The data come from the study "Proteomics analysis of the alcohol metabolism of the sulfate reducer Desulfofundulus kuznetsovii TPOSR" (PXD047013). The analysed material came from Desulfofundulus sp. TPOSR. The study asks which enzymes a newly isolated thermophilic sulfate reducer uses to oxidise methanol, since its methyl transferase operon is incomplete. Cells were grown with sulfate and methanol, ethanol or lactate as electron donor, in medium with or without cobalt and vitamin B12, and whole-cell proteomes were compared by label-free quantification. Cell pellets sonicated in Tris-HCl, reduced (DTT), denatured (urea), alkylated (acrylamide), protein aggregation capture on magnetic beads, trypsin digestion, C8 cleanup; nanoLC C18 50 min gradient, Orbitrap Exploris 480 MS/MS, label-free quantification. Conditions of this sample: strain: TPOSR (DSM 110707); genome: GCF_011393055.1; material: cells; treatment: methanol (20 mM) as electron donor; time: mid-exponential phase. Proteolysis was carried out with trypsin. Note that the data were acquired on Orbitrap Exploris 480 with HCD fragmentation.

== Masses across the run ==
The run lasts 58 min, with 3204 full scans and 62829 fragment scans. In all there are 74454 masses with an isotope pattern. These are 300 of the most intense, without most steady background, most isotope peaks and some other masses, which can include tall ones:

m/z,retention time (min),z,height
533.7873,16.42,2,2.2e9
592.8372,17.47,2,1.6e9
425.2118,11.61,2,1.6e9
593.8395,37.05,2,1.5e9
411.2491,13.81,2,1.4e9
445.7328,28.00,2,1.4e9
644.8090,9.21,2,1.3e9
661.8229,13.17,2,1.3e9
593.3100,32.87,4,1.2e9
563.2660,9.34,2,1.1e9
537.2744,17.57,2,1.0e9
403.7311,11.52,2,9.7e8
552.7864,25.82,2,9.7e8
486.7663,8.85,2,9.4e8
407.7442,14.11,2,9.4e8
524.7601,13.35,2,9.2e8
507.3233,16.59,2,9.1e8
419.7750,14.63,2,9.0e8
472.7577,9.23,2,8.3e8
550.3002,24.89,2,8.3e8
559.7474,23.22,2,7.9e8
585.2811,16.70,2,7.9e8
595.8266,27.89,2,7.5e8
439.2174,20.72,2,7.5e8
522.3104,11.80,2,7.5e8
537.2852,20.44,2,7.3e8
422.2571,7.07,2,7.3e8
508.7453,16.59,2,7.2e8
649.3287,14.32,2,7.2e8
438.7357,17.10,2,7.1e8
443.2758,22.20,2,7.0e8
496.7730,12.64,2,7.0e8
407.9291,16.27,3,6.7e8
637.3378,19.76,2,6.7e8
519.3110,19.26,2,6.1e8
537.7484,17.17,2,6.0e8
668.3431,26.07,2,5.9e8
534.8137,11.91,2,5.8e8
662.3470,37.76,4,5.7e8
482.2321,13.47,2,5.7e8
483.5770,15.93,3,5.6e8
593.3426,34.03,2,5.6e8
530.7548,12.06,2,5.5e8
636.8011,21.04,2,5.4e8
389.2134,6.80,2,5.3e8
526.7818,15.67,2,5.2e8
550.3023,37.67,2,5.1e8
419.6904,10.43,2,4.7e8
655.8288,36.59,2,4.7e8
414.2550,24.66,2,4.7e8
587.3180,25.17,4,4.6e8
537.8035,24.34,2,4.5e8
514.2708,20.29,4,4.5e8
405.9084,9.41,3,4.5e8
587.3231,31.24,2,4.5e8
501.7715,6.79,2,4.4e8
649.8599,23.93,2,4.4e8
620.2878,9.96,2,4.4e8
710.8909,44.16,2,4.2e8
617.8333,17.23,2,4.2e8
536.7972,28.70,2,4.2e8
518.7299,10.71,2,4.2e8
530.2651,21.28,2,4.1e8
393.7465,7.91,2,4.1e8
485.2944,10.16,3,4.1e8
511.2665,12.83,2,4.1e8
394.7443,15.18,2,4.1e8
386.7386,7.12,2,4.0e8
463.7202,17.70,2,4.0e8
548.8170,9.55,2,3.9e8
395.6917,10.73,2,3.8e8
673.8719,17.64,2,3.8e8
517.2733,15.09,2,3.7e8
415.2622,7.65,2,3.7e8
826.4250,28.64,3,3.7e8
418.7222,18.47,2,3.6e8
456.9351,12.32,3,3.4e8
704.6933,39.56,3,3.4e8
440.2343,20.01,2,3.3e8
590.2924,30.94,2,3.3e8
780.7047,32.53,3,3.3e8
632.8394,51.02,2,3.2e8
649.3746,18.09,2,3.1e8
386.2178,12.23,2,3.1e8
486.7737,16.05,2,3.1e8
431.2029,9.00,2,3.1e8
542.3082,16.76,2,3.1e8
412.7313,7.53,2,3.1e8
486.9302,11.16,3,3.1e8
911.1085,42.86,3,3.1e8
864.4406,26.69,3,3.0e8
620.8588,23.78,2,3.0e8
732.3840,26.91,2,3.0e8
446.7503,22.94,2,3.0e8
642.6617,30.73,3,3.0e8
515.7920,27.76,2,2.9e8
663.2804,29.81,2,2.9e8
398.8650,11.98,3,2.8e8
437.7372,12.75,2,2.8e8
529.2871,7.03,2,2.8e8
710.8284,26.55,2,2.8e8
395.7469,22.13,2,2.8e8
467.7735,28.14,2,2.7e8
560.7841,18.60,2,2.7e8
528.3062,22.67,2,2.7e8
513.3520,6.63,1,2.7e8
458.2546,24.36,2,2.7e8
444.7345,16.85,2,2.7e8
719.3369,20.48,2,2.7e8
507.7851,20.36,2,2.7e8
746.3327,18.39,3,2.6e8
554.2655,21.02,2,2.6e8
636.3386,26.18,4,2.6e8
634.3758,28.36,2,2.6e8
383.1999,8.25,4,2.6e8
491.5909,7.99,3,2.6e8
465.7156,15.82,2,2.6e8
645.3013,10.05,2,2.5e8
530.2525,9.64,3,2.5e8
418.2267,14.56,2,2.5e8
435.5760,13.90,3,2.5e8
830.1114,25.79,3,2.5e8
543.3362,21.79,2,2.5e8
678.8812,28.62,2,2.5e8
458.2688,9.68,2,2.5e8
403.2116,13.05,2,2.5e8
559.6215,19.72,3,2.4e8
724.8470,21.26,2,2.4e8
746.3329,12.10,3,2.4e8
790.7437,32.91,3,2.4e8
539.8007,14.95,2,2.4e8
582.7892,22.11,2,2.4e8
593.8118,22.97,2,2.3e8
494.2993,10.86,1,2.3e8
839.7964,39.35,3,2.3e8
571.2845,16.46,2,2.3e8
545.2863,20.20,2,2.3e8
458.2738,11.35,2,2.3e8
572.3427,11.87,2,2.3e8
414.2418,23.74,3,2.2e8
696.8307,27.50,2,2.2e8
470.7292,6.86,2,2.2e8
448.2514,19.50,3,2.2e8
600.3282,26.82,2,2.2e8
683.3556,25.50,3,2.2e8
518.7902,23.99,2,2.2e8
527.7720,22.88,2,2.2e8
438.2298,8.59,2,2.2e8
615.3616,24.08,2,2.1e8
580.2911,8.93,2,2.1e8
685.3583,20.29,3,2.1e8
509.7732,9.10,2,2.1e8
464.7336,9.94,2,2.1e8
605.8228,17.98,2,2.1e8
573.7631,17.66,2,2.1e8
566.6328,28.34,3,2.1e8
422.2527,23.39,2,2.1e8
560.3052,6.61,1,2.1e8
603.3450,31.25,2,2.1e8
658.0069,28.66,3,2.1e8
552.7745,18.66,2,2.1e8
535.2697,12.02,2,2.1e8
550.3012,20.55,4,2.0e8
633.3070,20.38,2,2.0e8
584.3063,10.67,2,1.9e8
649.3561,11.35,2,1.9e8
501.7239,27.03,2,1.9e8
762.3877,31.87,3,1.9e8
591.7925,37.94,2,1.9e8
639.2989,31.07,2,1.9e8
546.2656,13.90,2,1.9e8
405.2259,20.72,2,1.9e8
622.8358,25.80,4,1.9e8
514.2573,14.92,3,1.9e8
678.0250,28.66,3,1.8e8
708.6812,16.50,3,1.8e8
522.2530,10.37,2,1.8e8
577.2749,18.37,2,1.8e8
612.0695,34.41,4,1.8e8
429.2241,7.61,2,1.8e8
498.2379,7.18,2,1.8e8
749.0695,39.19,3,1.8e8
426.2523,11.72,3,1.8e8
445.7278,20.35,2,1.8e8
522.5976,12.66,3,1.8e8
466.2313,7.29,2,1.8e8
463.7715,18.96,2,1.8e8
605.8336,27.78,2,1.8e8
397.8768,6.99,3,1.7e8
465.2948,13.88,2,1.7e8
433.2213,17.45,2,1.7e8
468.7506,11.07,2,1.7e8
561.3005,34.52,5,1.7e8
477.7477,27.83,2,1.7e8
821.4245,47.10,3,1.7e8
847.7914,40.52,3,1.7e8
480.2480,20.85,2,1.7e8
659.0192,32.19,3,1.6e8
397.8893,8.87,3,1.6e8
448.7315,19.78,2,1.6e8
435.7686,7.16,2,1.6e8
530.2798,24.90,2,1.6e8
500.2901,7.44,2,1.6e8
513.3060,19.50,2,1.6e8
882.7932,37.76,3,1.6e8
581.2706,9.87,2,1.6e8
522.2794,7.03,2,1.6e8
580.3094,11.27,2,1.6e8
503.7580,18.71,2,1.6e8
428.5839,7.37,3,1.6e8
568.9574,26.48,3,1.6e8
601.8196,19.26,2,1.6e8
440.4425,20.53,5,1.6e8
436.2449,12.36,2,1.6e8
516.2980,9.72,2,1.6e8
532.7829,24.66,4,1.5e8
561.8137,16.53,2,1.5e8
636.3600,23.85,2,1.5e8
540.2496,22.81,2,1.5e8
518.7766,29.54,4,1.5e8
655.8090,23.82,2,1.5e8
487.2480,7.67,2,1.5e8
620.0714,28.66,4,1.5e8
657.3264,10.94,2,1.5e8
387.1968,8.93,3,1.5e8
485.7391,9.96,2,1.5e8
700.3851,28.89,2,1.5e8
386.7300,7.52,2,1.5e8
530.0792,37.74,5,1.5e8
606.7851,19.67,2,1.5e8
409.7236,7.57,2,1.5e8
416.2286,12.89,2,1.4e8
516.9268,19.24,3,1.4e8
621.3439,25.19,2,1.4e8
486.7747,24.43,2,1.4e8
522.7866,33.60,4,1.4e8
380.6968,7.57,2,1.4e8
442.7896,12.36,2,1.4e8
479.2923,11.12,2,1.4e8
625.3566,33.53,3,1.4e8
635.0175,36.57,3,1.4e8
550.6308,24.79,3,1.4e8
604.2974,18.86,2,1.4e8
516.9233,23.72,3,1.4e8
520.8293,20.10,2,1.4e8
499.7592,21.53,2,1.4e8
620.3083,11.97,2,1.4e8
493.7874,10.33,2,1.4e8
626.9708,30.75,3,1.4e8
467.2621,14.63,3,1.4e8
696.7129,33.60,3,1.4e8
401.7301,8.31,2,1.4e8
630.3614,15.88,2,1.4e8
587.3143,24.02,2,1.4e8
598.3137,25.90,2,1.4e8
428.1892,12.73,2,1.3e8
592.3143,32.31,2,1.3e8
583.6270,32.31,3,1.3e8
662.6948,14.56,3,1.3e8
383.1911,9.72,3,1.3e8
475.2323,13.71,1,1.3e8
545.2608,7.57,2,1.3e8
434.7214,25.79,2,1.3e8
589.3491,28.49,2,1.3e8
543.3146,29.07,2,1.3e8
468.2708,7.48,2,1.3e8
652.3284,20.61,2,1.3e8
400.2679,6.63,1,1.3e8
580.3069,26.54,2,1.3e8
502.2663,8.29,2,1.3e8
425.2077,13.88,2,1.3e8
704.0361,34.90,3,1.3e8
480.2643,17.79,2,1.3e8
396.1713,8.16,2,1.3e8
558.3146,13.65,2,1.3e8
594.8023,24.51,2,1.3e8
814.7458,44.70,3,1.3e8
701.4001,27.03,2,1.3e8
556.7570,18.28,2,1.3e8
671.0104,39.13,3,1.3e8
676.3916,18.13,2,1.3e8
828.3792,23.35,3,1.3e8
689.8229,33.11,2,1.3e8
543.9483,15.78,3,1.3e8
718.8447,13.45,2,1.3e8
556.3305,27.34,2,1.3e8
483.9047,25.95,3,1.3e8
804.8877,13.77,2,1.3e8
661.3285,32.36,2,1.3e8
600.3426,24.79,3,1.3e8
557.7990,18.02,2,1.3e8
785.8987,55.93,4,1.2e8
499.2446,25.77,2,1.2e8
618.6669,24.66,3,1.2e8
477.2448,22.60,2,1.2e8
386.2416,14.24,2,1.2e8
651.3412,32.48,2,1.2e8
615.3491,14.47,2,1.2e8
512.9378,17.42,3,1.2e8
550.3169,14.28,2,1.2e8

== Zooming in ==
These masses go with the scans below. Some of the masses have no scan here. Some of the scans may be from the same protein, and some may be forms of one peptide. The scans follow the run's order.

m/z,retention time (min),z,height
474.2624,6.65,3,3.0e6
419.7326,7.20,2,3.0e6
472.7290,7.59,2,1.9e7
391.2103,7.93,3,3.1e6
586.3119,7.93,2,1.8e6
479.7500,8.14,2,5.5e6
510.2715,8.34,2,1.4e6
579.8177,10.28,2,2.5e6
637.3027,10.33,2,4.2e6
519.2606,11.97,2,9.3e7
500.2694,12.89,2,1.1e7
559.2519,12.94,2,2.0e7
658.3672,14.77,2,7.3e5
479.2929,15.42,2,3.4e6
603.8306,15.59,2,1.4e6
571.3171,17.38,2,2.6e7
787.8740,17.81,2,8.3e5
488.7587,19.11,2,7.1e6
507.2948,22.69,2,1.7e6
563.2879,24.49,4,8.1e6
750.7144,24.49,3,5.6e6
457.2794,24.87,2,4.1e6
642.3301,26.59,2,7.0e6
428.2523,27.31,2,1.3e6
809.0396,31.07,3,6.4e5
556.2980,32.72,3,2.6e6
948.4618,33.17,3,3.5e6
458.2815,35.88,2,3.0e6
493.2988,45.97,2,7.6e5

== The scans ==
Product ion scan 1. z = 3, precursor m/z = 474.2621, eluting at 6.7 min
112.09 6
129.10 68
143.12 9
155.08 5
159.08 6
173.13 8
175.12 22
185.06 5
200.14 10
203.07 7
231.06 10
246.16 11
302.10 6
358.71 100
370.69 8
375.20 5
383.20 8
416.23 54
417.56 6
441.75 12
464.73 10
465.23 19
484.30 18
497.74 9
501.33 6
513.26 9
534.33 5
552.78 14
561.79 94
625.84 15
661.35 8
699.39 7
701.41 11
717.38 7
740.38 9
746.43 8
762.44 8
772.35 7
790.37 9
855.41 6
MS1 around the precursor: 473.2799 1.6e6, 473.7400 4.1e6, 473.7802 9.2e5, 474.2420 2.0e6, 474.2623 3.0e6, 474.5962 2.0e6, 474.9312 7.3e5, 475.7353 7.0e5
Ion assignments: 740.38 -> y(7), 370.69 -> y(7)++, 855.41 -> y(8) +D, 513.26 -> y(10)++ +GL, 561.79 -> y(11)++ +P, 625.84 -> y(12)++ +K, 417.56 -> y(12)+++, 661.35 -> y(13)++ +A, 129.10 -> y(1)-H2O, 200.14 -> y(2)-H2O, 552.78 -> y(11)-H2O++, 143.12 -> a(2), 383.20 -> PGLD internal, 112.09 -> R-NH3 immonium
Assignment: VAKPGLDGHDRGAK (prob. 0.90)
Source protein: Methylmalonyl-CoA mutase, C-terminal domain (SAMN02745219_00419, A0A1M6BJQ0, Desulfofundulus thermosubterraneus)

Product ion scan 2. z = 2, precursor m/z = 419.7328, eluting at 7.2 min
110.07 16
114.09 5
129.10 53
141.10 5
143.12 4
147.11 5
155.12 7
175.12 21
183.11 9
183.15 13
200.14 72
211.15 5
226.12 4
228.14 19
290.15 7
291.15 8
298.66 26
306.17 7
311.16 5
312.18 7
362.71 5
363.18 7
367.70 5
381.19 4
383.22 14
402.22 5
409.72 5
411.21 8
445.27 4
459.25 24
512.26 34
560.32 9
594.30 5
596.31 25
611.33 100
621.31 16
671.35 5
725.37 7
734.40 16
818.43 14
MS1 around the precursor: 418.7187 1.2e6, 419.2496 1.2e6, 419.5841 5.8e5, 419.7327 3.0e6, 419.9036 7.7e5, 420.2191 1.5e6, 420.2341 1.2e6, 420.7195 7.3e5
Ion assignments: 175.12 -> y(1) +R, 383.22 -> y(3) +HA, 512.26 -> y(4) +E, 611.33 -> y(5) +V, 306.17 -> y(5)++, 362.71 -> y(6)++ +I, 228.14 -> b(2) +NI, 594.30 -> y(5)-NH3, 200.14 -> a(2), 411.21 -> p-NH3++, 110.07 -> H immonium
Assignment: NIVEHAR (prob. 0.98)
Source protein: 7,8-dihydropterin-6-yl-methyl-4-(Beta-D-ribofuranosyl)aminobenzene 5'-phosphate synthase (SAMN02745219_02672, A0A1M6JQZ3, Desulfofundulus thermosubterraneus)

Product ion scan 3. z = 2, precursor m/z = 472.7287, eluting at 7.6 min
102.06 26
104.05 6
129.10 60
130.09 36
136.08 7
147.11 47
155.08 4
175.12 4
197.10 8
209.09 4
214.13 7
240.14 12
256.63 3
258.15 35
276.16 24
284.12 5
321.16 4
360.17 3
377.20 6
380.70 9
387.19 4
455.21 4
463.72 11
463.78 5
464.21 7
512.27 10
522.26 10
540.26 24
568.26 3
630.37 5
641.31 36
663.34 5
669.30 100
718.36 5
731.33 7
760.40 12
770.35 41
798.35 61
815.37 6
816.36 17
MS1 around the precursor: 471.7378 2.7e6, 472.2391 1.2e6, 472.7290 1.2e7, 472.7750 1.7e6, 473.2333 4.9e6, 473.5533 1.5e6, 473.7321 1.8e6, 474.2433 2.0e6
Ion assignments: 147.11 -> y(1) +K, 276.16 -> y(2) +E, 568.26 -> y(4) +YE, 731.33 -> y(5) +Y, 214.13 -> b(2) +GR, 377.20 -> b(3) +Y, 540.26 -> b(4) +Y, 669.30 -> b(5) +E, 798.35 -> b(6) +E, 129.10 -> y(1)-H2O, 130.09 -> y(1)-NH3, 258.15 -> y(2)-H2O, 387.19 -> y(3)-H2O, 197.10 -> b(2)-NH3, 360.17 -> b(3)-NH3, 512.27 -> a(4), 641.31 -> a(5), 770.35 -> a(6), 463.72 -> p-H2O++, 102.06 -> E immonium, 136.08 -> Y immonium
Assignment: GRYYEEK (prob. 0.99)
Source protein: Heat induced stress protein YflT (SAMN02745219_03046, A0A1M6L476, Desulfofundulus thermosubterraneus)

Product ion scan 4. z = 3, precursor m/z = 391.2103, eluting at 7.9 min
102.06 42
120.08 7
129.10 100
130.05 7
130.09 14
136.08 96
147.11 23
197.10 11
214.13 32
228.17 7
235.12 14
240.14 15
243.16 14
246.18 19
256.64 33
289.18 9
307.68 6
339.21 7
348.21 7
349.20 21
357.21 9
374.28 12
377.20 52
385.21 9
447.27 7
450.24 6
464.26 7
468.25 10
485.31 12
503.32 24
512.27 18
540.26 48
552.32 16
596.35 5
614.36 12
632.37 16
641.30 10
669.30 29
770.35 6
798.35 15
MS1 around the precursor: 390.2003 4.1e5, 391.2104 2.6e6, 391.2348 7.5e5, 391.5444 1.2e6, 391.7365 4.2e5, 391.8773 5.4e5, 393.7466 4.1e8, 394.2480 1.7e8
Relative to scan 3, this peptide measures about 227.17 Da heavier. The peaks in common include that scan's b(2), b(3), b(4), b(5), b(6) and y(1). Moved by the same mass: scan 3's y(2) to 503.32 (y(4) here).
Ion assignments: 147.11 -> y(1) +K, 246.18 -> y(2) +V, 374.28 -> y(3) +K, 503.32 -> y(4) +E, 632.37 -> y(5) +E, 214.13 -> b(2) +GR, 377.20 -> b(3) +Y, 540.26 -> b(4) +Y, 669.30 -> b(5) +E, 798.35 -> b(6) +E, 129.10 -> y(1)-H2O, 130.09 -> y(1)-NH3, 228.17 -> y(2)-H2O, 485.31 -> y(4)-H2O, 243.16 -> y(4)-H2O++, 614.36 -> y(5)-H2O, 307.68 -> y(5)-H2O++, 197.10 -> b(2)-NH3, 349.20 -> a(3), 512.27 -> a(4), 770.35 -> a(6), 385.21 -> p-H2O+++, 339.21 -> EKV-H2O internal, 357.21 -> EKV internal, 102.06 -> E immonium, 136.08 -> Y immonium
Assignment: GRYYEEKVK (prob. 0.99)
Source protein: Heat induced stress protein YflT (SAMN02745219_03046, A0A1M6L476, Desulfofundulus thermosubterraneus)

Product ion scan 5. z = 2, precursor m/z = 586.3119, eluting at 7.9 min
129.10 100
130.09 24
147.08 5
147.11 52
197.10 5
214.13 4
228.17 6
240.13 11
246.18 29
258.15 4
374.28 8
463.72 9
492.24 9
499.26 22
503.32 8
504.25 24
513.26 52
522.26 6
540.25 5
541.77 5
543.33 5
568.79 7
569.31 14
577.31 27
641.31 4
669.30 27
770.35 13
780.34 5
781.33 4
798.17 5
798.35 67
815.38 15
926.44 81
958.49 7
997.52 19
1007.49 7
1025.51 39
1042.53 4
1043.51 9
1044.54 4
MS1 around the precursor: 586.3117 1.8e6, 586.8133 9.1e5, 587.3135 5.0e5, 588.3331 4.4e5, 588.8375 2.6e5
Same neutral mass as scan 4, in a different charge state and at about the same time. Recurring here: that scan's b(2), b(4), b(5), b(6), y(1), y(2), y(3) and y(4).
Ion assignments: 147.11 -> y(1) +K, 246.18 -> y(2) +V, 374.28 -> y(3) +K, 503.32 -> y(4) +E, 958.49 -> y(7) +YYE, 214.13 -> b(2) +GR, 540.25 -> b(4) +YY, 669.30 -> b(5) +E, 798.35 -> b(6) +E, 926.44 -> b(7) +K, 463.72 -> b(7)++, 1025.51 -> b(8) +V, 513.26 -> b(8)++, 129.10 -> y(1)-H2O, 130.09 -> y(1)-NH3, 228.17 -> y(2)-H2O, 197.10 -> b(2)-NH3, 780.34 -> b(6)-H2O, 1007.49 -> b(8)-H2O, 504.25 -> b(8)-H2O++, 641.31 -> a(5), 770.35 -> a(6), 997.52 -> a(8), 577.31 -> p-H2O++, 240.13 -> EK-H2O internal, 258.15 -> EK internal
Assignment: GRYYEEKVK (prob. 0.99)
Source protein: Heat induced stress protein YflT (SAMN02745219_03046, A0A1M6L476, Desulfofundulus thermosubterraneus)

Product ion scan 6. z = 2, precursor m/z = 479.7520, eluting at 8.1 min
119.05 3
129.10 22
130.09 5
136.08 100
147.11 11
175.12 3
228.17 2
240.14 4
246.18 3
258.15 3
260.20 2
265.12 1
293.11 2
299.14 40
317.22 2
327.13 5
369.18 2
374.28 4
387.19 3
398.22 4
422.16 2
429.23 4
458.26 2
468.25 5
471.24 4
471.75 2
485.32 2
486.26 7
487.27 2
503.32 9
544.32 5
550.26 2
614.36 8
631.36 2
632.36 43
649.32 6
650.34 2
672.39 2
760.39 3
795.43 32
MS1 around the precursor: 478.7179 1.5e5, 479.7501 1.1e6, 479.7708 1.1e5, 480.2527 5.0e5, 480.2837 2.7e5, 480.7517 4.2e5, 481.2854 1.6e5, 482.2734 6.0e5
Relative to scan 4, the neutral mass is about 213.12 Da lighter. Recurring here: scan 4's y(1), y(2), y(3), y(4) and y(5). Shifted by that mass: that scan's b(4) to 327.13 (b(2) here).
Ion assignments: 147.11 -> y(1) +K, 246.18 -> y(2) +V, 374.28 -> y(3) +K, 503.32 -> y(4) +E, 632.36 -> y(5) +E, 795.43 -> y(6) +Y, 398.22 -> y(6)++, 327.13 -> b(2) +YY, 129.10 -> y(1)-H2O, 130.09 -> y(1)-NH3, 228.17 -> y(2)-H2O, 485.32 -> y(4)-H2O, 614.36 -> y(5)-H2O, 299.14 -> a(2), 471.24 -> p-NH3++, 240.14 -> EK-H2O internal, 258.15 -> EK internal, 265.12 -> YE-CO internal, 293.11 -> YE internal, 369.18 -> EEK-H2O internal, 387.19 -> EEK internal, 422.16 -> YEE internal, 486.26 -> EEKV internal, 136.08 -> Y immonium
Assignment: YYEEKVK (prob. 0.99)
Source protein: Heat induced stress protein YflT (SAMN02745219_03046, A0A1M6L476, Desulfofundulus thermosubterraneus)

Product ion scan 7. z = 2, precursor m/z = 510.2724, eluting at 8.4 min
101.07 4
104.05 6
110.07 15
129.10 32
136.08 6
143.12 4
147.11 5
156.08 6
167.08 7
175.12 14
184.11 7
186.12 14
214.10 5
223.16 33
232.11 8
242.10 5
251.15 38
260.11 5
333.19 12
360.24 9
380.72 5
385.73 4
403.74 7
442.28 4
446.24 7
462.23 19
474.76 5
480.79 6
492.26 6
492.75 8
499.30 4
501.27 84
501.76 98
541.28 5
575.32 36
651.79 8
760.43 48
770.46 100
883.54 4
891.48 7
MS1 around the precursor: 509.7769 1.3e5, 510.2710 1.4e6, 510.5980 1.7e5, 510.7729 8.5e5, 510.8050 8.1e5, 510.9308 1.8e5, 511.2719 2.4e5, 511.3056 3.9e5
Ion assignments: 175.12 -> y(1) +R, 333.19 -> y(3) +SA, 462.23 -> y(4) +E, 575.32 -> y(5) +L, 760.43 -> y(7) +GK, 380.72 -> y(7)++, 891.48 -> y(8) +M, 446.24 -> y(8)++, 260.11 -> b(2) +QM, 242.10 -> b(2)-H2O, 541.28 -> b(5)-NH3, 101.07 -> a(1), 232.11 -> a(2), 501.27 -> p-H2O++, 501.76 -> p-NH3++, 186.12 -> GK internal, 104.05 -> M immonium
Assignment: QMGKLESAR (prob. 0.99)
Source protein: histidine kinase (SAMN02745219_00273, A0A1M6B1D6, Desulfofundulus thermosubterraneus)

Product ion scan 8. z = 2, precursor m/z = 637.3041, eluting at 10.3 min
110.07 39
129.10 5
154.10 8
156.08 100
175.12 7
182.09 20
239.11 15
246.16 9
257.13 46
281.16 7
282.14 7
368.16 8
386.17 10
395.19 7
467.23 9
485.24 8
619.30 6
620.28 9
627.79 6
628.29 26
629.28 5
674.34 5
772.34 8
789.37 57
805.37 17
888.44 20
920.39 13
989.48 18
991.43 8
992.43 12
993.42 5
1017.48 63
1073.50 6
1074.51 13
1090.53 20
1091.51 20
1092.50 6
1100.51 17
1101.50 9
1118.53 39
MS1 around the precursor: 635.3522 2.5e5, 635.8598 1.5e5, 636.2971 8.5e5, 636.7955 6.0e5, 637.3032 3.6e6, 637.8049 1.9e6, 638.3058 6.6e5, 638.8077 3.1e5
Ion assignments: 156.08 -> y(1) +H, 257.13 -> y(2) +T, 386.17 -> y(3) +E, 485.24 -> y(4) +V, 674.34 -> b(6), 789.37 -> b(7) +D, 395.19 -> b(7)++, 888.44 -> b(8) +V, 1017.48 -> b(9) +E, 1118.53 -> b(10) +T, 239.11 -> y(2)-H2O, 368.16 -> y(3)-H2O, 467.23 -> y(4)-H2O, 772.34 -> b(7)-NH3, 1100.51 -> b(10)-H2O, 1101.50 -> b(10)-NH3, 989.48 -> a(9), 1090.53 -> a(10), 628.29 -> p-H2O++, 110.07 -> H immonium
Assignment: RQFGGQDVETH (prob. 0.99)
Source protein: Heat induced stress protein YflT (SAMN02745219_03046, A0A1M6L476, Desulfofundulus thermosubterraneus)

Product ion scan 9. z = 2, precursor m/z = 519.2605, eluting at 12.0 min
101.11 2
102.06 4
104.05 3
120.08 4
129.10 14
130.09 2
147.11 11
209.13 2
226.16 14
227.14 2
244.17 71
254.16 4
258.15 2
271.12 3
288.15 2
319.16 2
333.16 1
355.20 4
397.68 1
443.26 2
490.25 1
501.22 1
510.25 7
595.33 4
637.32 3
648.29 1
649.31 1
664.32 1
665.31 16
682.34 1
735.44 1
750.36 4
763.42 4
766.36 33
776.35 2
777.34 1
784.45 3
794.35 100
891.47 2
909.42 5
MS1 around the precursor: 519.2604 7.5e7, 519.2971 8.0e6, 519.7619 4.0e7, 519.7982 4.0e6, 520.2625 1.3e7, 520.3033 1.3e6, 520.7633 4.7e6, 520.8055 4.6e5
Ion assignments: 147.11 -> y(1) +K, 244.17 -> y(2) +P, 649.31 -> y(5) +EFE, 750.36 -> y(6) +T, 288.15 -> b(2) +MR, 665.31 -> b(5) +TEF, 333.16 -> b(5)++, 794.35 -> b(6) +E, 397.68 -> b(6)++, 129.10 -> y(1)-H2O, 130.09 -> y(1)-NH3, 226.16 -> y(2)-H2O, 227.14 -> y(2)-NH3, 355.20 -> y(3)-H2O, 271.12 -> b(2)-NH3, 501.22 -> b(4)-NH3, 648.29 -> b(5)-NH3, 776.35 -> b(6)-H2O, 777.34 -> b(6)-NH3, 637.32 -> a(5), 766.36 -> a(6), 510.25 -> p-H2O++, 101.11 -> K immonium, 102.06 -> E immonium, 104.05 -> M immonium, 120.08 -> F immonium
Assignment: MRTEFEPK (prob. 0.98)
Source protein: Methyl-viologen-reducing hydrogenase, delta subunit (SAMN02745219_00972, A0A1M6DMM7, Desulfofundulus thermosubterraneus)

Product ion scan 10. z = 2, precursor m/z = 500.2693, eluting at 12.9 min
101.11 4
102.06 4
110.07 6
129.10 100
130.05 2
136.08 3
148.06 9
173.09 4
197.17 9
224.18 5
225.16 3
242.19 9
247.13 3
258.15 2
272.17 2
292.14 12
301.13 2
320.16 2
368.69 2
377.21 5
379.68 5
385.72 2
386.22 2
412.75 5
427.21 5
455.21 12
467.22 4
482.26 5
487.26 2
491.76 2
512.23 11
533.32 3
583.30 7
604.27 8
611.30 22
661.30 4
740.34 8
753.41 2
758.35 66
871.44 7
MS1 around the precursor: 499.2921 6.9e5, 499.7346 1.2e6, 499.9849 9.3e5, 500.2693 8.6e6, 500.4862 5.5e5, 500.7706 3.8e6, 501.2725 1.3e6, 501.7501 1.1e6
Ion assignments: 148.06 -> y(1) +E, 247.13 -> y(2) +V, 467.22 -> y(4) +YG, 604.27 -> y(5) +H, 661.30 -> y(6) +G, 758.35 -> y(7) +P, 379.68 -> y(7)++, 871.44 -> y(8) +L, 242.19 -> b(2) +KL, 533.32 -> b(5) +PGH, 753.41 -> b(7) +YG, 377.21 -> b(7)++, 130.05 -> y(1)-H2O, 740.34 -> y(7)-H2O, 224.18 -> b(2)-H2O, 225.16 -> b(2)-NH3, 368.69 -> b(7)-NH3++, 101.11 -> a(1), 491.76 -> p-NH3++, 292.14 -> PGH internal, 301.13 -> HY internal, 320.16 -> YGV internal, 455.21 -> PGHY internal, 512.23 -> PGHYG internal, 611.30 -> PGHYGV internal, 102.06 -> E immonium, 110.07 -> H immonium, 136.08 -> Y immonium
Assignment: KLPGHYGVE (prob. 0.99)
Source protein: Large ribosomal subunit protein uL3 (rplC, A0A1M6G7L0, Desulfofundulus thermosubterraneus)

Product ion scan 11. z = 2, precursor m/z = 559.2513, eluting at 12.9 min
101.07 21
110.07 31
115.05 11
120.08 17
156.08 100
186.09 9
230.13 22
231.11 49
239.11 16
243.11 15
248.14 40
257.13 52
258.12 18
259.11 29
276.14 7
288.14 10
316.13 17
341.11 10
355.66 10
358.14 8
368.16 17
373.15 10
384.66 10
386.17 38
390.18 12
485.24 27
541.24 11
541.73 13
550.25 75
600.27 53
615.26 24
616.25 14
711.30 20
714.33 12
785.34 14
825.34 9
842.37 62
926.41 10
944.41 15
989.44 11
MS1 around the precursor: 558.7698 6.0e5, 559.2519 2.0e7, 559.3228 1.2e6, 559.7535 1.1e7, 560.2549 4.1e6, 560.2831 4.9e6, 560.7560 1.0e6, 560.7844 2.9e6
Compared with scan 8, this peptide measures about 156.11 Da lighter. The peaks in common include that scan's y(1), y(2), y(3) and y(4).
Ion assignments: 156.08 -> y(1) +H, 257.13 -> y(2) +T, 386.17 -> y(3) +E, 485.24 -> y(4) +V, 600.27 -> y(5) +D, 785.34 -> y(7) +GQ, 842.37 -> y(8) +G, 989.44 -> y(9) +F, 276.14 -> b(2) +QF, 390.18 -> b(4) +GG, 239.11 -> y(2)-H2O, 368.16 -> y(3)-H2O, 711.30 -> y(6)-NH3, 355.66 -> y(6)-H2O++, 384.66 -> y(7)-NH3++, 825.34 -> y(8)-NH3, 258.12 -> b(2)-H2O, 259.11 -> b(2)-NH3, 316.13 -> b(3)-NH3, 373.15 -> b(4)-NH3, 615.26 -> b(6)-H2O, 714.33 -> b(7)-H2O, 101.07 -> a(1), 248.14 -> a(2), 550.25 -> p-H2O++, 115.05 -> GG internal, 186.09 -> GQ internal, 243.11 -> GGQ internal, 358.14 -> GGQD internal, 110.07 -> H immonium, 120.08 -> F immonium
Assignment: QFGGQDVETH (prob. 0.99)
Source protein: Heat induced stress protein YflT (SAMN02745219_03046, A0A1M6L476, Desulfofundulus thermosubterraneus)

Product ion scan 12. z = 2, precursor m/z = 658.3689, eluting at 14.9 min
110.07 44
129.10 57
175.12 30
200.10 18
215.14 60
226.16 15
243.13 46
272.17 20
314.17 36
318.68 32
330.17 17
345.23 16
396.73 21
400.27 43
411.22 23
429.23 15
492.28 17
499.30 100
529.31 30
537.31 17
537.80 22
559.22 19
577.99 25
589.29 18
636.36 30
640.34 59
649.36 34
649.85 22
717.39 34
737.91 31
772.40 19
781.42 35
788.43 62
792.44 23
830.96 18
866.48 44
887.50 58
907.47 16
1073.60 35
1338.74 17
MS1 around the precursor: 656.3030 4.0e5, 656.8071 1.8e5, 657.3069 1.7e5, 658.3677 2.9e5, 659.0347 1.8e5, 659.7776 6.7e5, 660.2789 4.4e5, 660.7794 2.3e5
Ion assignments: 175.12 -> y(1) +R, 345.23 -> y(3) +VA, 589.29 -> y(5) +ED, 717.39 -> y(6) +K, 788.43 -> y(7) +A, 887.50 -> y(8) +V, 1073.60 -> y(10) +SV, 537.31 -> y(10)++, 243.13 -> b(2) +EI, 330.17 -> b(3) +S, 429.23 -> b(4) +V, 411.22 -> b(4)-H2O, 215.14 -> a(2), 649.36 -> p-H2O++, 649.85 -> p-NH3++
Assignment: EISVVAKEDVAR (prob. 0.99)
Source protein: Heat induced stress protein YflT (SAMN02745219_03046, A0A1M6L476, Desulfofundulus thermosubterraneus)

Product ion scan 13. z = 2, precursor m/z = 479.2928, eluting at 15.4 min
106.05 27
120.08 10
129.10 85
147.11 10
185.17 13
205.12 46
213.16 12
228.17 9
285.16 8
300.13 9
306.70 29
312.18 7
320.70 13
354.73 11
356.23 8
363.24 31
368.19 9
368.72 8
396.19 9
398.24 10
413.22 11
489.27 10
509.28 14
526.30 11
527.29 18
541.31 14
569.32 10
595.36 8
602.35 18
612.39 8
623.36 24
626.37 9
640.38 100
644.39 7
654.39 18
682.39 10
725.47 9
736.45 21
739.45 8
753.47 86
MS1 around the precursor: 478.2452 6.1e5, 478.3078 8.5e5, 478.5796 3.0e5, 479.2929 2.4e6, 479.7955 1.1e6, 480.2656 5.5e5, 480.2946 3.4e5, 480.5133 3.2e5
Ion assignments: 106.05 -> y(1) +S, 205.12 -> y(2) +V, 602.35 -> y(6), 228.17 -> b(2) +VK, 356.23 -> b(3) +Q, 527.29 -> b(5) +GN, 640.38 -> b(6) +I, 320.70 -> b(6)++, 753.47 -> b(7) +L, 623.36 -> b(6)-NH3, 312.18 -> b(6)-NH3++, 736.45 -> b(7)-NH3, 368.72 -> b(7)-NH3++, 612.39 -> a(6), 725.47 -> a(7), 185.17 -> LV-CO internal, 213.16 -> LV internal, 285.16 -> GNI internal, 300.13 -> QGN internal, 398.24 -> GNIL internal, 413.22 -> QGNI internal
Assignment: VKQGNILVS (prob. 0.98)
Source protein: Heat induced stress protein YflT (SAMN02745219_03046, A0A1M6L476, Desulfofundulus thermosubterraneus)

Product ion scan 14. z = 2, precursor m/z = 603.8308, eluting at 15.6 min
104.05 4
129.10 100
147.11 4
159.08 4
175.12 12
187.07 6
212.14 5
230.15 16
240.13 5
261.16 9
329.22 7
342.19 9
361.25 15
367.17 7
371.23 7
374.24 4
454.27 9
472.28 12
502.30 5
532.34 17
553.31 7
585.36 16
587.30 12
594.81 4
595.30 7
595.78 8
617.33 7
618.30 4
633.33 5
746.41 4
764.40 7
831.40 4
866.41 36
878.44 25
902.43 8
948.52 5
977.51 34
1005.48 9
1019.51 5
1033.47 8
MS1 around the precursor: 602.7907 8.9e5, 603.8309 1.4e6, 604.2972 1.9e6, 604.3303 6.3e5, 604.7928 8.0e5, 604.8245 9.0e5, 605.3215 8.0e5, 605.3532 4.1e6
Ion assignments: 147.11 -> y(1) +K, 261.16 -> y(3) +GG, 374.24 -> y(4) +I, 502.30 -> y(5) +Q, 617.33 -> y(6) +D, 764.40 -> y(7) +F, 878.44 -> y(8) +N, 977.51 -> y(9) +V, 553.31 -> y(10)++ +K, 230.15 -> b(2) +TK, 329.22 -> b(3) +V, 129.10 -> y(1)-H2O, 212.14 -> b(2)-H2O
Assignment: TKVNFDQIGGK (prob. 0.99)
Source protein: Competence protein ComFB (SAMN02745219_00892, A0A1M6DF55, Desulfofundulus thermosubterraneus)

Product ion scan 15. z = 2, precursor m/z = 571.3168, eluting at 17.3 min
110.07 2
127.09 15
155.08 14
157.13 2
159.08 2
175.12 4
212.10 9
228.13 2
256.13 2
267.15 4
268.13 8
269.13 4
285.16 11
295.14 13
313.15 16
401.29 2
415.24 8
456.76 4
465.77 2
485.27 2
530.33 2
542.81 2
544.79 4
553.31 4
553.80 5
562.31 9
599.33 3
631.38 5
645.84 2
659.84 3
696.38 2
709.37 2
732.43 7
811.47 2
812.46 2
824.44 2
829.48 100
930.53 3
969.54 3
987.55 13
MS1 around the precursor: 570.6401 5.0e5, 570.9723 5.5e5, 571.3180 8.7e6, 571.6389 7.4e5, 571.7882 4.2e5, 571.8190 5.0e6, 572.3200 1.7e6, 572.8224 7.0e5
Ion assignments: 175.12 -> y(1) +R, 401.29 -> y(3) +II, 530.33 -> y(4) +E, 631.38 -> y(5) +T, 732.43 -> y(6) +T, 829.48 -> y(7) +P, 415.24 -> y(7)++, 930.53 -> y(8) +T, 465.77 -> y(8)++, 987.55 -> y(9) +G, 542.81 -> y(10)++ +P, 155.08 -> b(2) +GP, 212.10 -> b(3) +G, 313.15 -> b(4) +T, 811.47 -> y(7)-H2O, 812.46 -> y(7)-NH3, 456.76 -> y(8)-H2O++, 969.54 -> y(9)-H2O, 485.27 -> y(9)-H2O++, 295.14 -> b(4)-H2O, 127.09 -> a(2), 285.16 -> a(4), 562.31 -> p-H2O++, 159.08 -> GT internal, 256.13 -> PGT internal
Assignment: GPGTPTTEIIR (prob. 0.99)
Source protein: Methylmalonyl-CoA mutase, C-terminal domain (SAMN02745219_00419, A0A1M6BJQ0, Desulfofundulus thermosubterraneus)

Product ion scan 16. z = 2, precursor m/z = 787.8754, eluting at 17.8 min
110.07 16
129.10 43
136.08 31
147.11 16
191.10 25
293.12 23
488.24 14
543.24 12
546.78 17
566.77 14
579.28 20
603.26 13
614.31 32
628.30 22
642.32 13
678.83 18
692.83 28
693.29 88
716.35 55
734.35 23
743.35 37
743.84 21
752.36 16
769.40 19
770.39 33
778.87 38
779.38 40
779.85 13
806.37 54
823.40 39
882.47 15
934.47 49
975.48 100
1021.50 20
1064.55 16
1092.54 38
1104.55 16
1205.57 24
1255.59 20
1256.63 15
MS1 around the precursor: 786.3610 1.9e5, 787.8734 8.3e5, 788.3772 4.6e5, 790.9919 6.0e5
Ion assignments: 191.10 -> y(2) +TA, 882.47 -> y(8), 693.29 -> b(5), 806.37 -> b(6) +I, 934.47 -> b(7) +K, 1021.50 -> b(8) +S, 1092.54 -> b(9) +A, 546.78 -> b(9)++, 1255.59 -> b(10) +Y, 628.30 -> b(10)++, 692.83 -> b(11)++ +E, 743.35 -> b(12)++ +T, 752.36 -> y(7)-NH3, 734.35 -> b(12)-H2O++, 1064.55 -> a(9), 778.87 -> p-H2O++, 293.12 -> YE internal, 136.08 -> Y immonium, 779.38 -> p-H2O++ iso1
Assignment: YREEDIKSAYETA (prob. 0.85); or YEREDIKSAYETA (prob. 0.10)
The peaks leave doubt about the order of one residue pair.
Source protein: Sensor protein DegS (SAMN02745219_00127, A0A1M6AFF1, Desulfofundulus thermosubterraneus)

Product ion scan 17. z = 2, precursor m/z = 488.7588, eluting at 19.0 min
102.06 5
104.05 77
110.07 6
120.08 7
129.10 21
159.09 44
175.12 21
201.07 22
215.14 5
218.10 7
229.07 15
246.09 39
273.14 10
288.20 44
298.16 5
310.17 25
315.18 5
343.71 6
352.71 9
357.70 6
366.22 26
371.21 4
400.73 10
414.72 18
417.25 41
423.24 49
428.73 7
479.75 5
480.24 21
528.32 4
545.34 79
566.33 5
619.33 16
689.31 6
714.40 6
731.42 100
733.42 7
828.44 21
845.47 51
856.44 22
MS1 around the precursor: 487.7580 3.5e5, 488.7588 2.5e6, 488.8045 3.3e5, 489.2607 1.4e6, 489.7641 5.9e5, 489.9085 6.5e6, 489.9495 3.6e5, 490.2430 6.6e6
Ion assignments: 175.12 -> y(1) +R, 288.20 -> y(2) +L, 417.25 -> y(3) +E, 545.34 -> y(4) +K, 731.42 -> y(5) +W, 366.22 -> y(5)++, 845.47 -> y(6) +N, 423.24 -> y(6)++, 246.09 -> b(2) +MN, 689.31 -> b(5) +WKE, 528.32 -> y(4)-NH3, 714.40 -> y(5)-NH3, 357.70 -> y(5)-NH3++, 828.44 -> y(6)-NH3, 414.72 -> y(6)-NH3++, 229.07 -> b(2)-NH3, 218.10 -> a(2), 479.75 -> p-H2O++, 480.24 -> p-NH3++, 315.18 -> WK internal, 102.06 -> E immonium, 104.05 -> M immonium, 159.09 -> W immonium
Assignment: MNWKELR (prob. 0.99)
Source protein: L-lactate oxidase (GFC01_11715, A0A6N7IS66, Desulfofundulus thermobenzoicus)

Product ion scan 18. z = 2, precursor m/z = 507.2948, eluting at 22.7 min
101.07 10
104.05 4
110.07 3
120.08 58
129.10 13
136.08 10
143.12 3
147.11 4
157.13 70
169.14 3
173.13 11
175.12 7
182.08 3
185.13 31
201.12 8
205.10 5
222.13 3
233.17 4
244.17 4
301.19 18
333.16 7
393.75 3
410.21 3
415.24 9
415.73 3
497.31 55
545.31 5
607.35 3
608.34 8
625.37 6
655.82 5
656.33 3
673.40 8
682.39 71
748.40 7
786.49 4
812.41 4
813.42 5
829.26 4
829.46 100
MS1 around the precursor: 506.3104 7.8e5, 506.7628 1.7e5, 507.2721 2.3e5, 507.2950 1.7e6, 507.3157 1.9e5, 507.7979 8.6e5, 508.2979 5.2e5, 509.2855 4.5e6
Ion assignments: 147.11 -> y(1) +K, 244.17 -> y(2) +P, 301.19 -> y(3) +G, 497.31 -> y(5) +PV, 625.37 -> y(6) +Q, 682.39 -> y(7) +G, 829.46 -> y(8) +F, 415.24 -> y(8)++, 185.13 -> b(2) +AL, 129.10 -> y(1)-H2O, 608.34 -> y(6)-NH3, 157.13 -> a(2), 205.10 -> FG internal, 333.16 -> FGQ internal, 101.07 -> Q immonium, 120.08 -> F immonium
Assignment: ALFGQPVGPK (prob. 0.99)
Source protein: L-lactate oxidase (GFC01_11715, A0A6N7IS66, Desulfofundulus thermobenzoicus)

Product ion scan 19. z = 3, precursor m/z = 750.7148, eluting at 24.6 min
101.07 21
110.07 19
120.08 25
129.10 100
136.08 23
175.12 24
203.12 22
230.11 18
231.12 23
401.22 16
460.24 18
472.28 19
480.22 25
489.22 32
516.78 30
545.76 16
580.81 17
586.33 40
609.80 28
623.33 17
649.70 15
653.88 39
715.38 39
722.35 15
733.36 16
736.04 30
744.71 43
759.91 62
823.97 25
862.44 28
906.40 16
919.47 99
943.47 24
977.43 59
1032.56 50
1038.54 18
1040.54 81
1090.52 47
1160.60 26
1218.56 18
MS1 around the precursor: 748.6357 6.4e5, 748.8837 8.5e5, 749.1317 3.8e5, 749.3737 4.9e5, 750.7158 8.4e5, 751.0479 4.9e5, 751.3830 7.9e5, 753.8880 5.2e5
Ion assignments: 175.12 -> y(1) +R, 401.22 -> y(3) +PE, 715.38 -> y(6) +GEK, 862.44 -> y(7) +F, 919.47 -> y(8) +G, 460.24 -> y(8)++, 1032.56 -> y(9) +L, 516.78 -> y(9)++, 1160.60 -> y(10) +Q, 580.81 -> y(10)++, 906.40 -> b(8), 977.43 -> b(9) +A, 489.22 -> b(9)++, 1090.52 -> b(10) +I, 545.76 -> b(10)++, 1218.56 -> b(11) +Q, 609.80 -> b(11)++, 480.22 -> b(9)-H2O++, 744.71 -> p-H2O+++, 101.07 -> Q immonium, 120.08 -> F immonium, 136.08 -> Y immonium
Assignment: TPERDGYSAIQLGFGEKPER (prob. 0.90)
Source protein: Large ribosomal subunit protein uL3 (rplC, A0A1M6G7L0, Desulfofundulus thermosubterraneus)

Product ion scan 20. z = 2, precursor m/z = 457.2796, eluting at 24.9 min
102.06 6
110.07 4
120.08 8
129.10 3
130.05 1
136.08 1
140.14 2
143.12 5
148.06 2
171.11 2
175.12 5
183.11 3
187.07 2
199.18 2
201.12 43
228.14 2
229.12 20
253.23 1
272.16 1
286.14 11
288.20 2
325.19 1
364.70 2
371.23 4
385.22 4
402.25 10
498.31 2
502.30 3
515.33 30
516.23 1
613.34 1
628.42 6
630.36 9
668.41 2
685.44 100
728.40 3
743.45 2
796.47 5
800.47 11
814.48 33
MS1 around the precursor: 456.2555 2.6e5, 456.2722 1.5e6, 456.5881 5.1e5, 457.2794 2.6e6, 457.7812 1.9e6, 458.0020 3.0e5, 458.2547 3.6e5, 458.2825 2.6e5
Ion assignments: 175.12 -> y(1) +R, 288.20 -> y(2) +L, 402.25 -> y(3) +N, 515.33 -> y(4) +I, 628.42 -> y(5) +I, 685.44 -> y(6) +G, 814.48 -> y(7) +E, 229.12 -> b(2) +VE, 286.14 -> b(3) +G, 385.22 -> y(3)-NH3, 498.31 -> y(4)-NH3, 668.41 -> y(6)-NH3, 796.47 -> y(7)-H2O, 201.12 -> a(2), 143.12 -> GI-CO internal, 171.11 -> GI internal, 187.07 -> EG internal, 228.14 -> IN internal, 102.06 -> E immonium
Assignment: VEGIINLR (prob. 0.99)
Source protein: Chemotaxis protein CheW (SAMN02745219_00455, A0A1M6BNE9, Desulfofundulus thermosubterraneus)

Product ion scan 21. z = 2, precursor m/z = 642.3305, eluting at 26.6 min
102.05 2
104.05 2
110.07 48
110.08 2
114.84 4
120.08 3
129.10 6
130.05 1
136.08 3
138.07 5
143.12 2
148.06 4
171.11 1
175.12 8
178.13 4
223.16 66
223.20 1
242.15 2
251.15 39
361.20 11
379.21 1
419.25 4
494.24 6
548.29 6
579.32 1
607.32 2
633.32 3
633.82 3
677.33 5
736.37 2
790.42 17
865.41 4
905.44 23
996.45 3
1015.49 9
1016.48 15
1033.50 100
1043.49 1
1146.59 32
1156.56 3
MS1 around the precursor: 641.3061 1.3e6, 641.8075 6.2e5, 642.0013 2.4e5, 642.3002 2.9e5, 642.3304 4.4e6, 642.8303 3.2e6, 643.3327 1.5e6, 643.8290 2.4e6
Ion assignments: 175.12 -> y(1) +R, 419.25 -> y(3) +MI, 548.29 -> y(4) +E, 677.33 -> y(5) +E, 790.42 -> y(6) +L, 905.44 -> y(7) +D, 1033.50 -> y(8) +Q, 1146.59 -> y(9) +I, 251.15 -> b(2) +HI, 379.21 -> b(3) +Q, 494.24 -> b(4) +D, 607.32 -> b(5) +L, 736.37 -> b(6) +E, 865.41 -> b(7) +E, 996.45 -> b(8) +M, 1015.49 -> y(8)-H2O, 1016.48 -> y(8)-NH3, 361.20 -> b(3)-H2O, 223.16 -> a(2), 633.32 -> p-H2O++, 633.82 -> p-NH3++, 242.15 -> IQ internal, 102.05 -> E immonium, 104.05 -> M immonium, 110.07 -> H immonium
Assignment: HIQDLEEMIR (prob. 0.99)
Source protein: histidine kinase (SAMN02745219_00273, A0A1M6B1D6, Desulfofundulus thermosubterraneus)

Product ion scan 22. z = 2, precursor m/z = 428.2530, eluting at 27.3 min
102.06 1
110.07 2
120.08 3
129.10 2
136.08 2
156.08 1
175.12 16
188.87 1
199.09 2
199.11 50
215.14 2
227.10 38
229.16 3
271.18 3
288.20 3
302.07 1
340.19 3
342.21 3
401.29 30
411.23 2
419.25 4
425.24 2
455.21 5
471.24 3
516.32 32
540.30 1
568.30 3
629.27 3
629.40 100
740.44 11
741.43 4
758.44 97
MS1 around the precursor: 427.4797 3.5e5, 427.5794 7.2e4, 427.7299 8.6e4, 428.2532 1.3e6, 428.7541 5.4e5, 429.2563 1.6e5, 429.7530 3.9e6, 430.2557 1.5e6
Ion assignments: 175.12 -> y(1) +R, 288.20 -> y(2) +I, 516.32 -> y(4) +VE, 629.40 -> y(5) +L, 758.44 -> y(6) +E, 227.10 -> b(2) +PE, 340.19 -> b(3) +L, 568.30 -> b(5) +VE, 271.18 -> y(2)-NH3, 740.44 -> y(6)-H2O, 199.11 -> a(2), 540.30 -> a(5), 419.25 -> p-H2O++, 102.06 -> E immonium
Assignment: PELVEIR (prob. 0.98)
Source protein: Rqc2 homolog RqcH (rqcH, A0A1M6BR34, Desulfofundulus thermosubterraneus)

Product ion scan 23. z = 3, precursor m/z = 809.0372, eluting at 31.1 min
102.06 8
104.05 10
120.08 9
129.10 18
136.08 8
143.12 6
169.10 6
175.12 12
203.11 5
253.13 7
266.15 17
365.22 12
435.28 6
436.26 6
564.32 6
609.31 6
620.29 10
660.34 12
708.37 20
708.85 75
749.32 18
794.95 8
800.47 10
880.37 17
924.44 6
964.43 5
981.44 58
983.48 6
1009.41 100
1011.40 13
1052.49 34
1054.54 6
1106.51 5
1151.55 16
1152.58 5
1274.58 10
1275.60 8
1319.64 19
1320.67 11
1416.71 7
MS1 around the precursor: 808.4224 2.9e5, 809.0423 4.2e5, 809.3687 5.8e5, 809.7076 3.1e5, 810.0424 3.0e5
Ion assignments: 175.12 -> y(1) +R, 435.28 -> y(3) +FL, 564.32 -> y(4) +E, 924.44 -> y(7) +DNM, 981.44 -> y(8) +G, 1052.49 -> y(9) +A, 1151.55 -> y(10) +V, 1319.64 -> y(12) +PA, 660.34 -> y(12)++, 1416.71 -> y(13) +P, 708.85 -> y(13)++, 253.13 -> b(4)++, 620.29 -> b(5) +D, 749.32 -> b(6) +E, 880.37 -> b(7) +M, 1009.41 -> b(8) +E, 1274.58 -> b(11) +PPA, 964.43 -> y(8)-NH3, 169.10 -> PA internal, 266.15 -> PPA internal, 365.22 -> PPAV internal, 436.26 -> PPAVA internal, 102.06 -> E immonium, 104.05 -> M immonium, 120.08 -> F immonium, 136.08 -> Y immonium
Assignment: RYNADEMEPPAVAGDNMEFLR (prob. 0.99)
Source protein: Chemotaxis protein CheW (SAMN02745219_00455, A0A1M6BNE9, Desulfofundulus thermosubterraneus)

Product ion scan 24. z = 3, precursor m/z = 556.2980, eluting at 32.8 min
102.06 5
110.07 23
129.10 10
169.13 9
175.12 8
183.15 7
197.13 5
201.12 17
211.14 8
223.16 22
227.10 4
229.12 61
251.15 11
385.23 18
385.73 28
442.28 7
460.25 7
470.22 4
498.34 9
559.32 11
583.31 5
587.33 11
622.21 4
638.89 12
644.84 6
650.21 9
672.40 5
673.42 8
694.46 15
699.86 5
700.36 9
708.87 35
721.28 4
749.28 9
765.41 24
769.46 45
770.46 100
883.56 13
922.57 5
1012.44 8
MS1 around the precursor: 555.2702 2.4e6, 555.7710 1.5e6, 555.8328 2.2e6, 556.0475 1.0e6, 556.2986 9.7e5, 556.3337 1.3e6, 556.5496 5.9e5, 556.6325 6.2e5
Ion assignments: 175.12 -> y(1) +R, 587.33 -> y(9)++, 644.84 -> y(10)++ +D, 708.87 -> y(11)++ +Q, 765.41 -> y(12)++ +I, 251.15 -> b(2) +HI, 699.86 -> y(11)-H2O++, 700.36 -> y(11)-NH3++, 223.16 -> a(2), 102.06 -> E immonium, 110.07 -> H immonium
Assignment: HIQDLEEMIRNIR (prob. 0.90)
Source protein: histidine kinase (SAMN02745219_00273, A0A1M6B1D6, Desulfofundulus thermosubterraneus)

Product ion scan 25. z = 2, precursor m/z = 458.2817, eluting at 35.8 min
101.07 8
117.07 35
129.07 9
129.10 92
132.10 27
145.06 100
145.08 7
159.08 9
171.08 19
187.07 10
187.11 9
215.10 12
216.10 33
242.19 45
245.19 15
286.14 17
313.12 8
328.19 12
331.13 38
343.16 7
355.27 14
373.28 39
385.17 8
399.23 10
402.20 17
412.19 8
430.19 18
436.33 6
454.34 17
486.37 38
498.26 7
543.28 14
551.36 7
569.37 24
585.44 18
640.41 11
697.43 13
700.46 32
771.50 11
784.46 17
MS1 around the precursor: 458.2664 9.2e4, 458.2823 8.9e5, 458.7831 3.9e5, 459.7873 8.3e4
Ion assignments: 132.10 -> y(1) +L, 245.19 -> y(2) +L, 373.28 -> y(3) +K, 486.37 -> y(4) +L, 585.44 -> y(5) +V, 700.46 -> y(6) +D, 771.50 -> y(7) +A, 145.06 -> b(2) +SG, 216.10 -> b(3) +A, 331.13 -> b(4) +D, 430.19 -> b(5) +V, 543.28 -> b(6) +L, 784.46 -> b(8) +KL, 355.27 -> y(3)-H2O, 313.12 -> b(4)-H2O, 412.19 -> b(5)-H2O, 117.07 -> a(2), 402.20 -> a(5), 101.07 -> GA-CO internal, 129.07 -> GA internal, 159.08 -> AD-CO internal, 187.07 -> AD internal, 187.11 -> DV-CO internal, 215.10 -> DV internal, 242.19 -> LK internal, 286.14 -> ADV internal, 328.19 -> DVL internal, 343.16 -> GADV internal, 399.23 -> ADVL internal
Assignment: SGADVLKLL (prob. 0.99)
Source protein: L-lactate oxidase (GFC01_11715, A0A6N7IS66, Desulfofundulus thermobenzoicus)

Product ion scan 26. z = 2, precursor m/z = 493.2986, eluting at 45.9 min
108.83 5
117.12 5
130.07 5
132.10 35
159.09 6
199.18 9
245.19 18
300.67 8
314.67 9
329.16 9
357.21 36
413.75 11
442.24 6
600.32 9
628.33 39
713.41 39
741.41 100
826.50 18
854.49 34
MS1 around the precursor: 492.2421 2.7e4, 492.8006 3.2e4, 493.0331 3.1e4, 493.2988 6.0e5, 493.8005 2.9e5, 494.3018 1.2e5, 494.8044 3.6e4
Ion assignments: 132.10 -> y(1) +L, 245.19 -> y(2) +L, 329.16 -> b(3) +GDR, 442.24 -> b(4) +L, 628.33 -> b(5) +W, 314.67 -> b(5)++, 741.41 -> b(6) +L, 854.49 -> b(7) +L, 713.41 -> a(6), 826.50 -> a(7), 159.09 -> W immonium
Assignment: GDRLWLLL (prob. 0.99)
Source protein: Chemotaxis protein CheW (SAMN02745219_00455, A0A1M6BNE9, Desulfofundulus thermosubterraneus)

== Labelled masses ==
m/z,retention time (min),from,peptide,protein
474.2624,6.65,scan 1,VAKPGLDGHDRGAK,"Methylmalonyl-CoA mutase, C-terminal domain (A0A1M6BJQ0)"
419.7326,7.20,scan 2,NIVEHAR,"7,8-dihydropterin-6-yl-methyl-4-(Beta-D-ribofuranosyl)aminobenzene 5'-phosphate synthase (A0A1M6JQZ3)"
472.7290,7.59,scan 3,GRYYEEK,Heat induced stress protein YflT (A0A1M6L476)
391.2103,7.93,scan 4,GRYYEEKVK,Heat induced stress protein YflT (A0A1M6L476)
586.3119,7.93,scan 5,GRYYEEKVK,Heat induced stress protein YflT (A0A1M6L476)
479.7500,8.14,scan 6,YYEEKVK,Heat induced stress protein YflT (A0A1M6L476)
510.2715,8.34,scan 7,QMGKLESAR,histidine kinase (A0A1M6B1D6)
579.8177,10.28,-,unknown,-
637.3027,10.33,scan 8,RQFGGQDVETH,Heat induced stress protein YflT (A0A1M6L476)
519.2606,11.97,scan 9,MRTEFEPK,"Methyl-viologen-reducing hydrogenase, delta subunit (A0A1M6DMM7)"
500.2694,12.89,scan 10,KLPGHYGVE,rplC
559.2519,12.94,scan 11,QFGGQDVETH,Heat induced stress protein YflT (A0A1M6L476)
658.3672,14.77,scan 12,EISVVAKEDVAR,Heat induced stress protein YflT (A0A1M6L476)
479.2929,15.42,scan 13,VKQGNILVS,Heat induced stress protein YflT (A0A1M6L476)
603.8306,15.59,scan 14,TKVNFDQIGGK,Competence protein ComFB (A0A1M6DF55)
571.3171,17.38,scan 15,GPGTPTTEIIR,"Methylmalonyl-CoA mutase, C-terminal domain (A0A1M6BJQ0)"
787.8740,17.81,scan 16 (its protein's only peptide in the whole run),YREEDIKSAYETA,Sensor protein DegS (A0A1M6AFF1) (rests on one peptide)
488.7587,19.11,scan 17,MNWKELR,L-lactate oxidase (A0A6N7IS66)
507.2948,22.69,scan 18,ALFGQPVGPK,L-lactate oxidase (A0A6N7IS66)
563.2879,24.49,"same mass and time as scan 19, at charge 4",TPERDGYSAIQLGFGEKPER,rplC
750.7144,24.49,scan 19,TPERDGYSAIQLGFGEKPER,rplC
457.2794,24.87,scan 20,VEGIINLR,Chemotaxis protein CheW (A0A1M6BNE9)
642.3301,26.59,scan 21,HIQDLEEMIR,histidine kinase (A0A1M6B1D6)
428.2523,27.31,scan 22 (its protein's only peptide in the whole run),PELVEIR,rqcH (rests on one peptide)
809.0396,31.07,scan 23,RYNADEMEPPAVAGDNMEFLR,Chemotaxis protein CheW (A0A1M6BNE9)
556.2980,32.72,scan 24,HIQDLEEMIRNIR,histidine kinase (A0A1M6B1D6)
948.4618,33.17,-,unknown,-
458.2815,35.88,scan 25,SGADVLKLL,L-lactate oxidase (A0A6N7IS66)
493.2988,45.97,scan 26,GDRLWLLL,Chemotaxis protein CheW (A0A1M6BNE9)

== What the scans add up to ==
- Scans 1 and 15: 2 peptides of Methylmalonyl-CoA mutase, C-terminal domain (SAMN02745219_00419, A0A1M6BJQ0, Desulfofundulus thermosubterraneus). These scans cover residues 10-23 and 114-124 of its 141 residues.
- Scans 3, 4, 5, 6, 8, 11, 12 and 13: 7 peptides of Heat induced stress protein YflT (SAMN02745219_03046, A0A1M6L476, Desulfofundulus thermosubterraneus). These scans cover residues 30-41, 120-135 and 151-161 of its 161 residues.
- Scans 7, 21 and 24: 3 peptides of histidine kinase (SAMN02745219_00273, A0A1M6B1D6, Desulfofundulus thermosubterraneus). These scans cover residues 78-90 and 108-116 of its 281 residues.
- Scans 10 and 19: 2 peptides of Large ribosomal subunit protein uL3 (rplC, A0A1M6G7L0, Desulfofundulus thermosubterraneus). These scans cover residues 40-59 and 159-167 of its 209 residues.
- Scans 17, 18 and 25: 3 peptides of L-lactate oxidase (GFC01_11715, A0A6N7IS66, Desulfofundulus thermobenzoicus). These scans cover residues 1-7, 184-193 and 272-280 of its 343 residues.
- Scans 20, 23 and 26: 3 peptides of Chemotaxis protein CheW (SAMN02745219_00455, A0A1M6BNE9, Desulfofundulus thermosubterraneus). These scans cover residues 43-50, 98-118 and 124-131 of its 137 residues.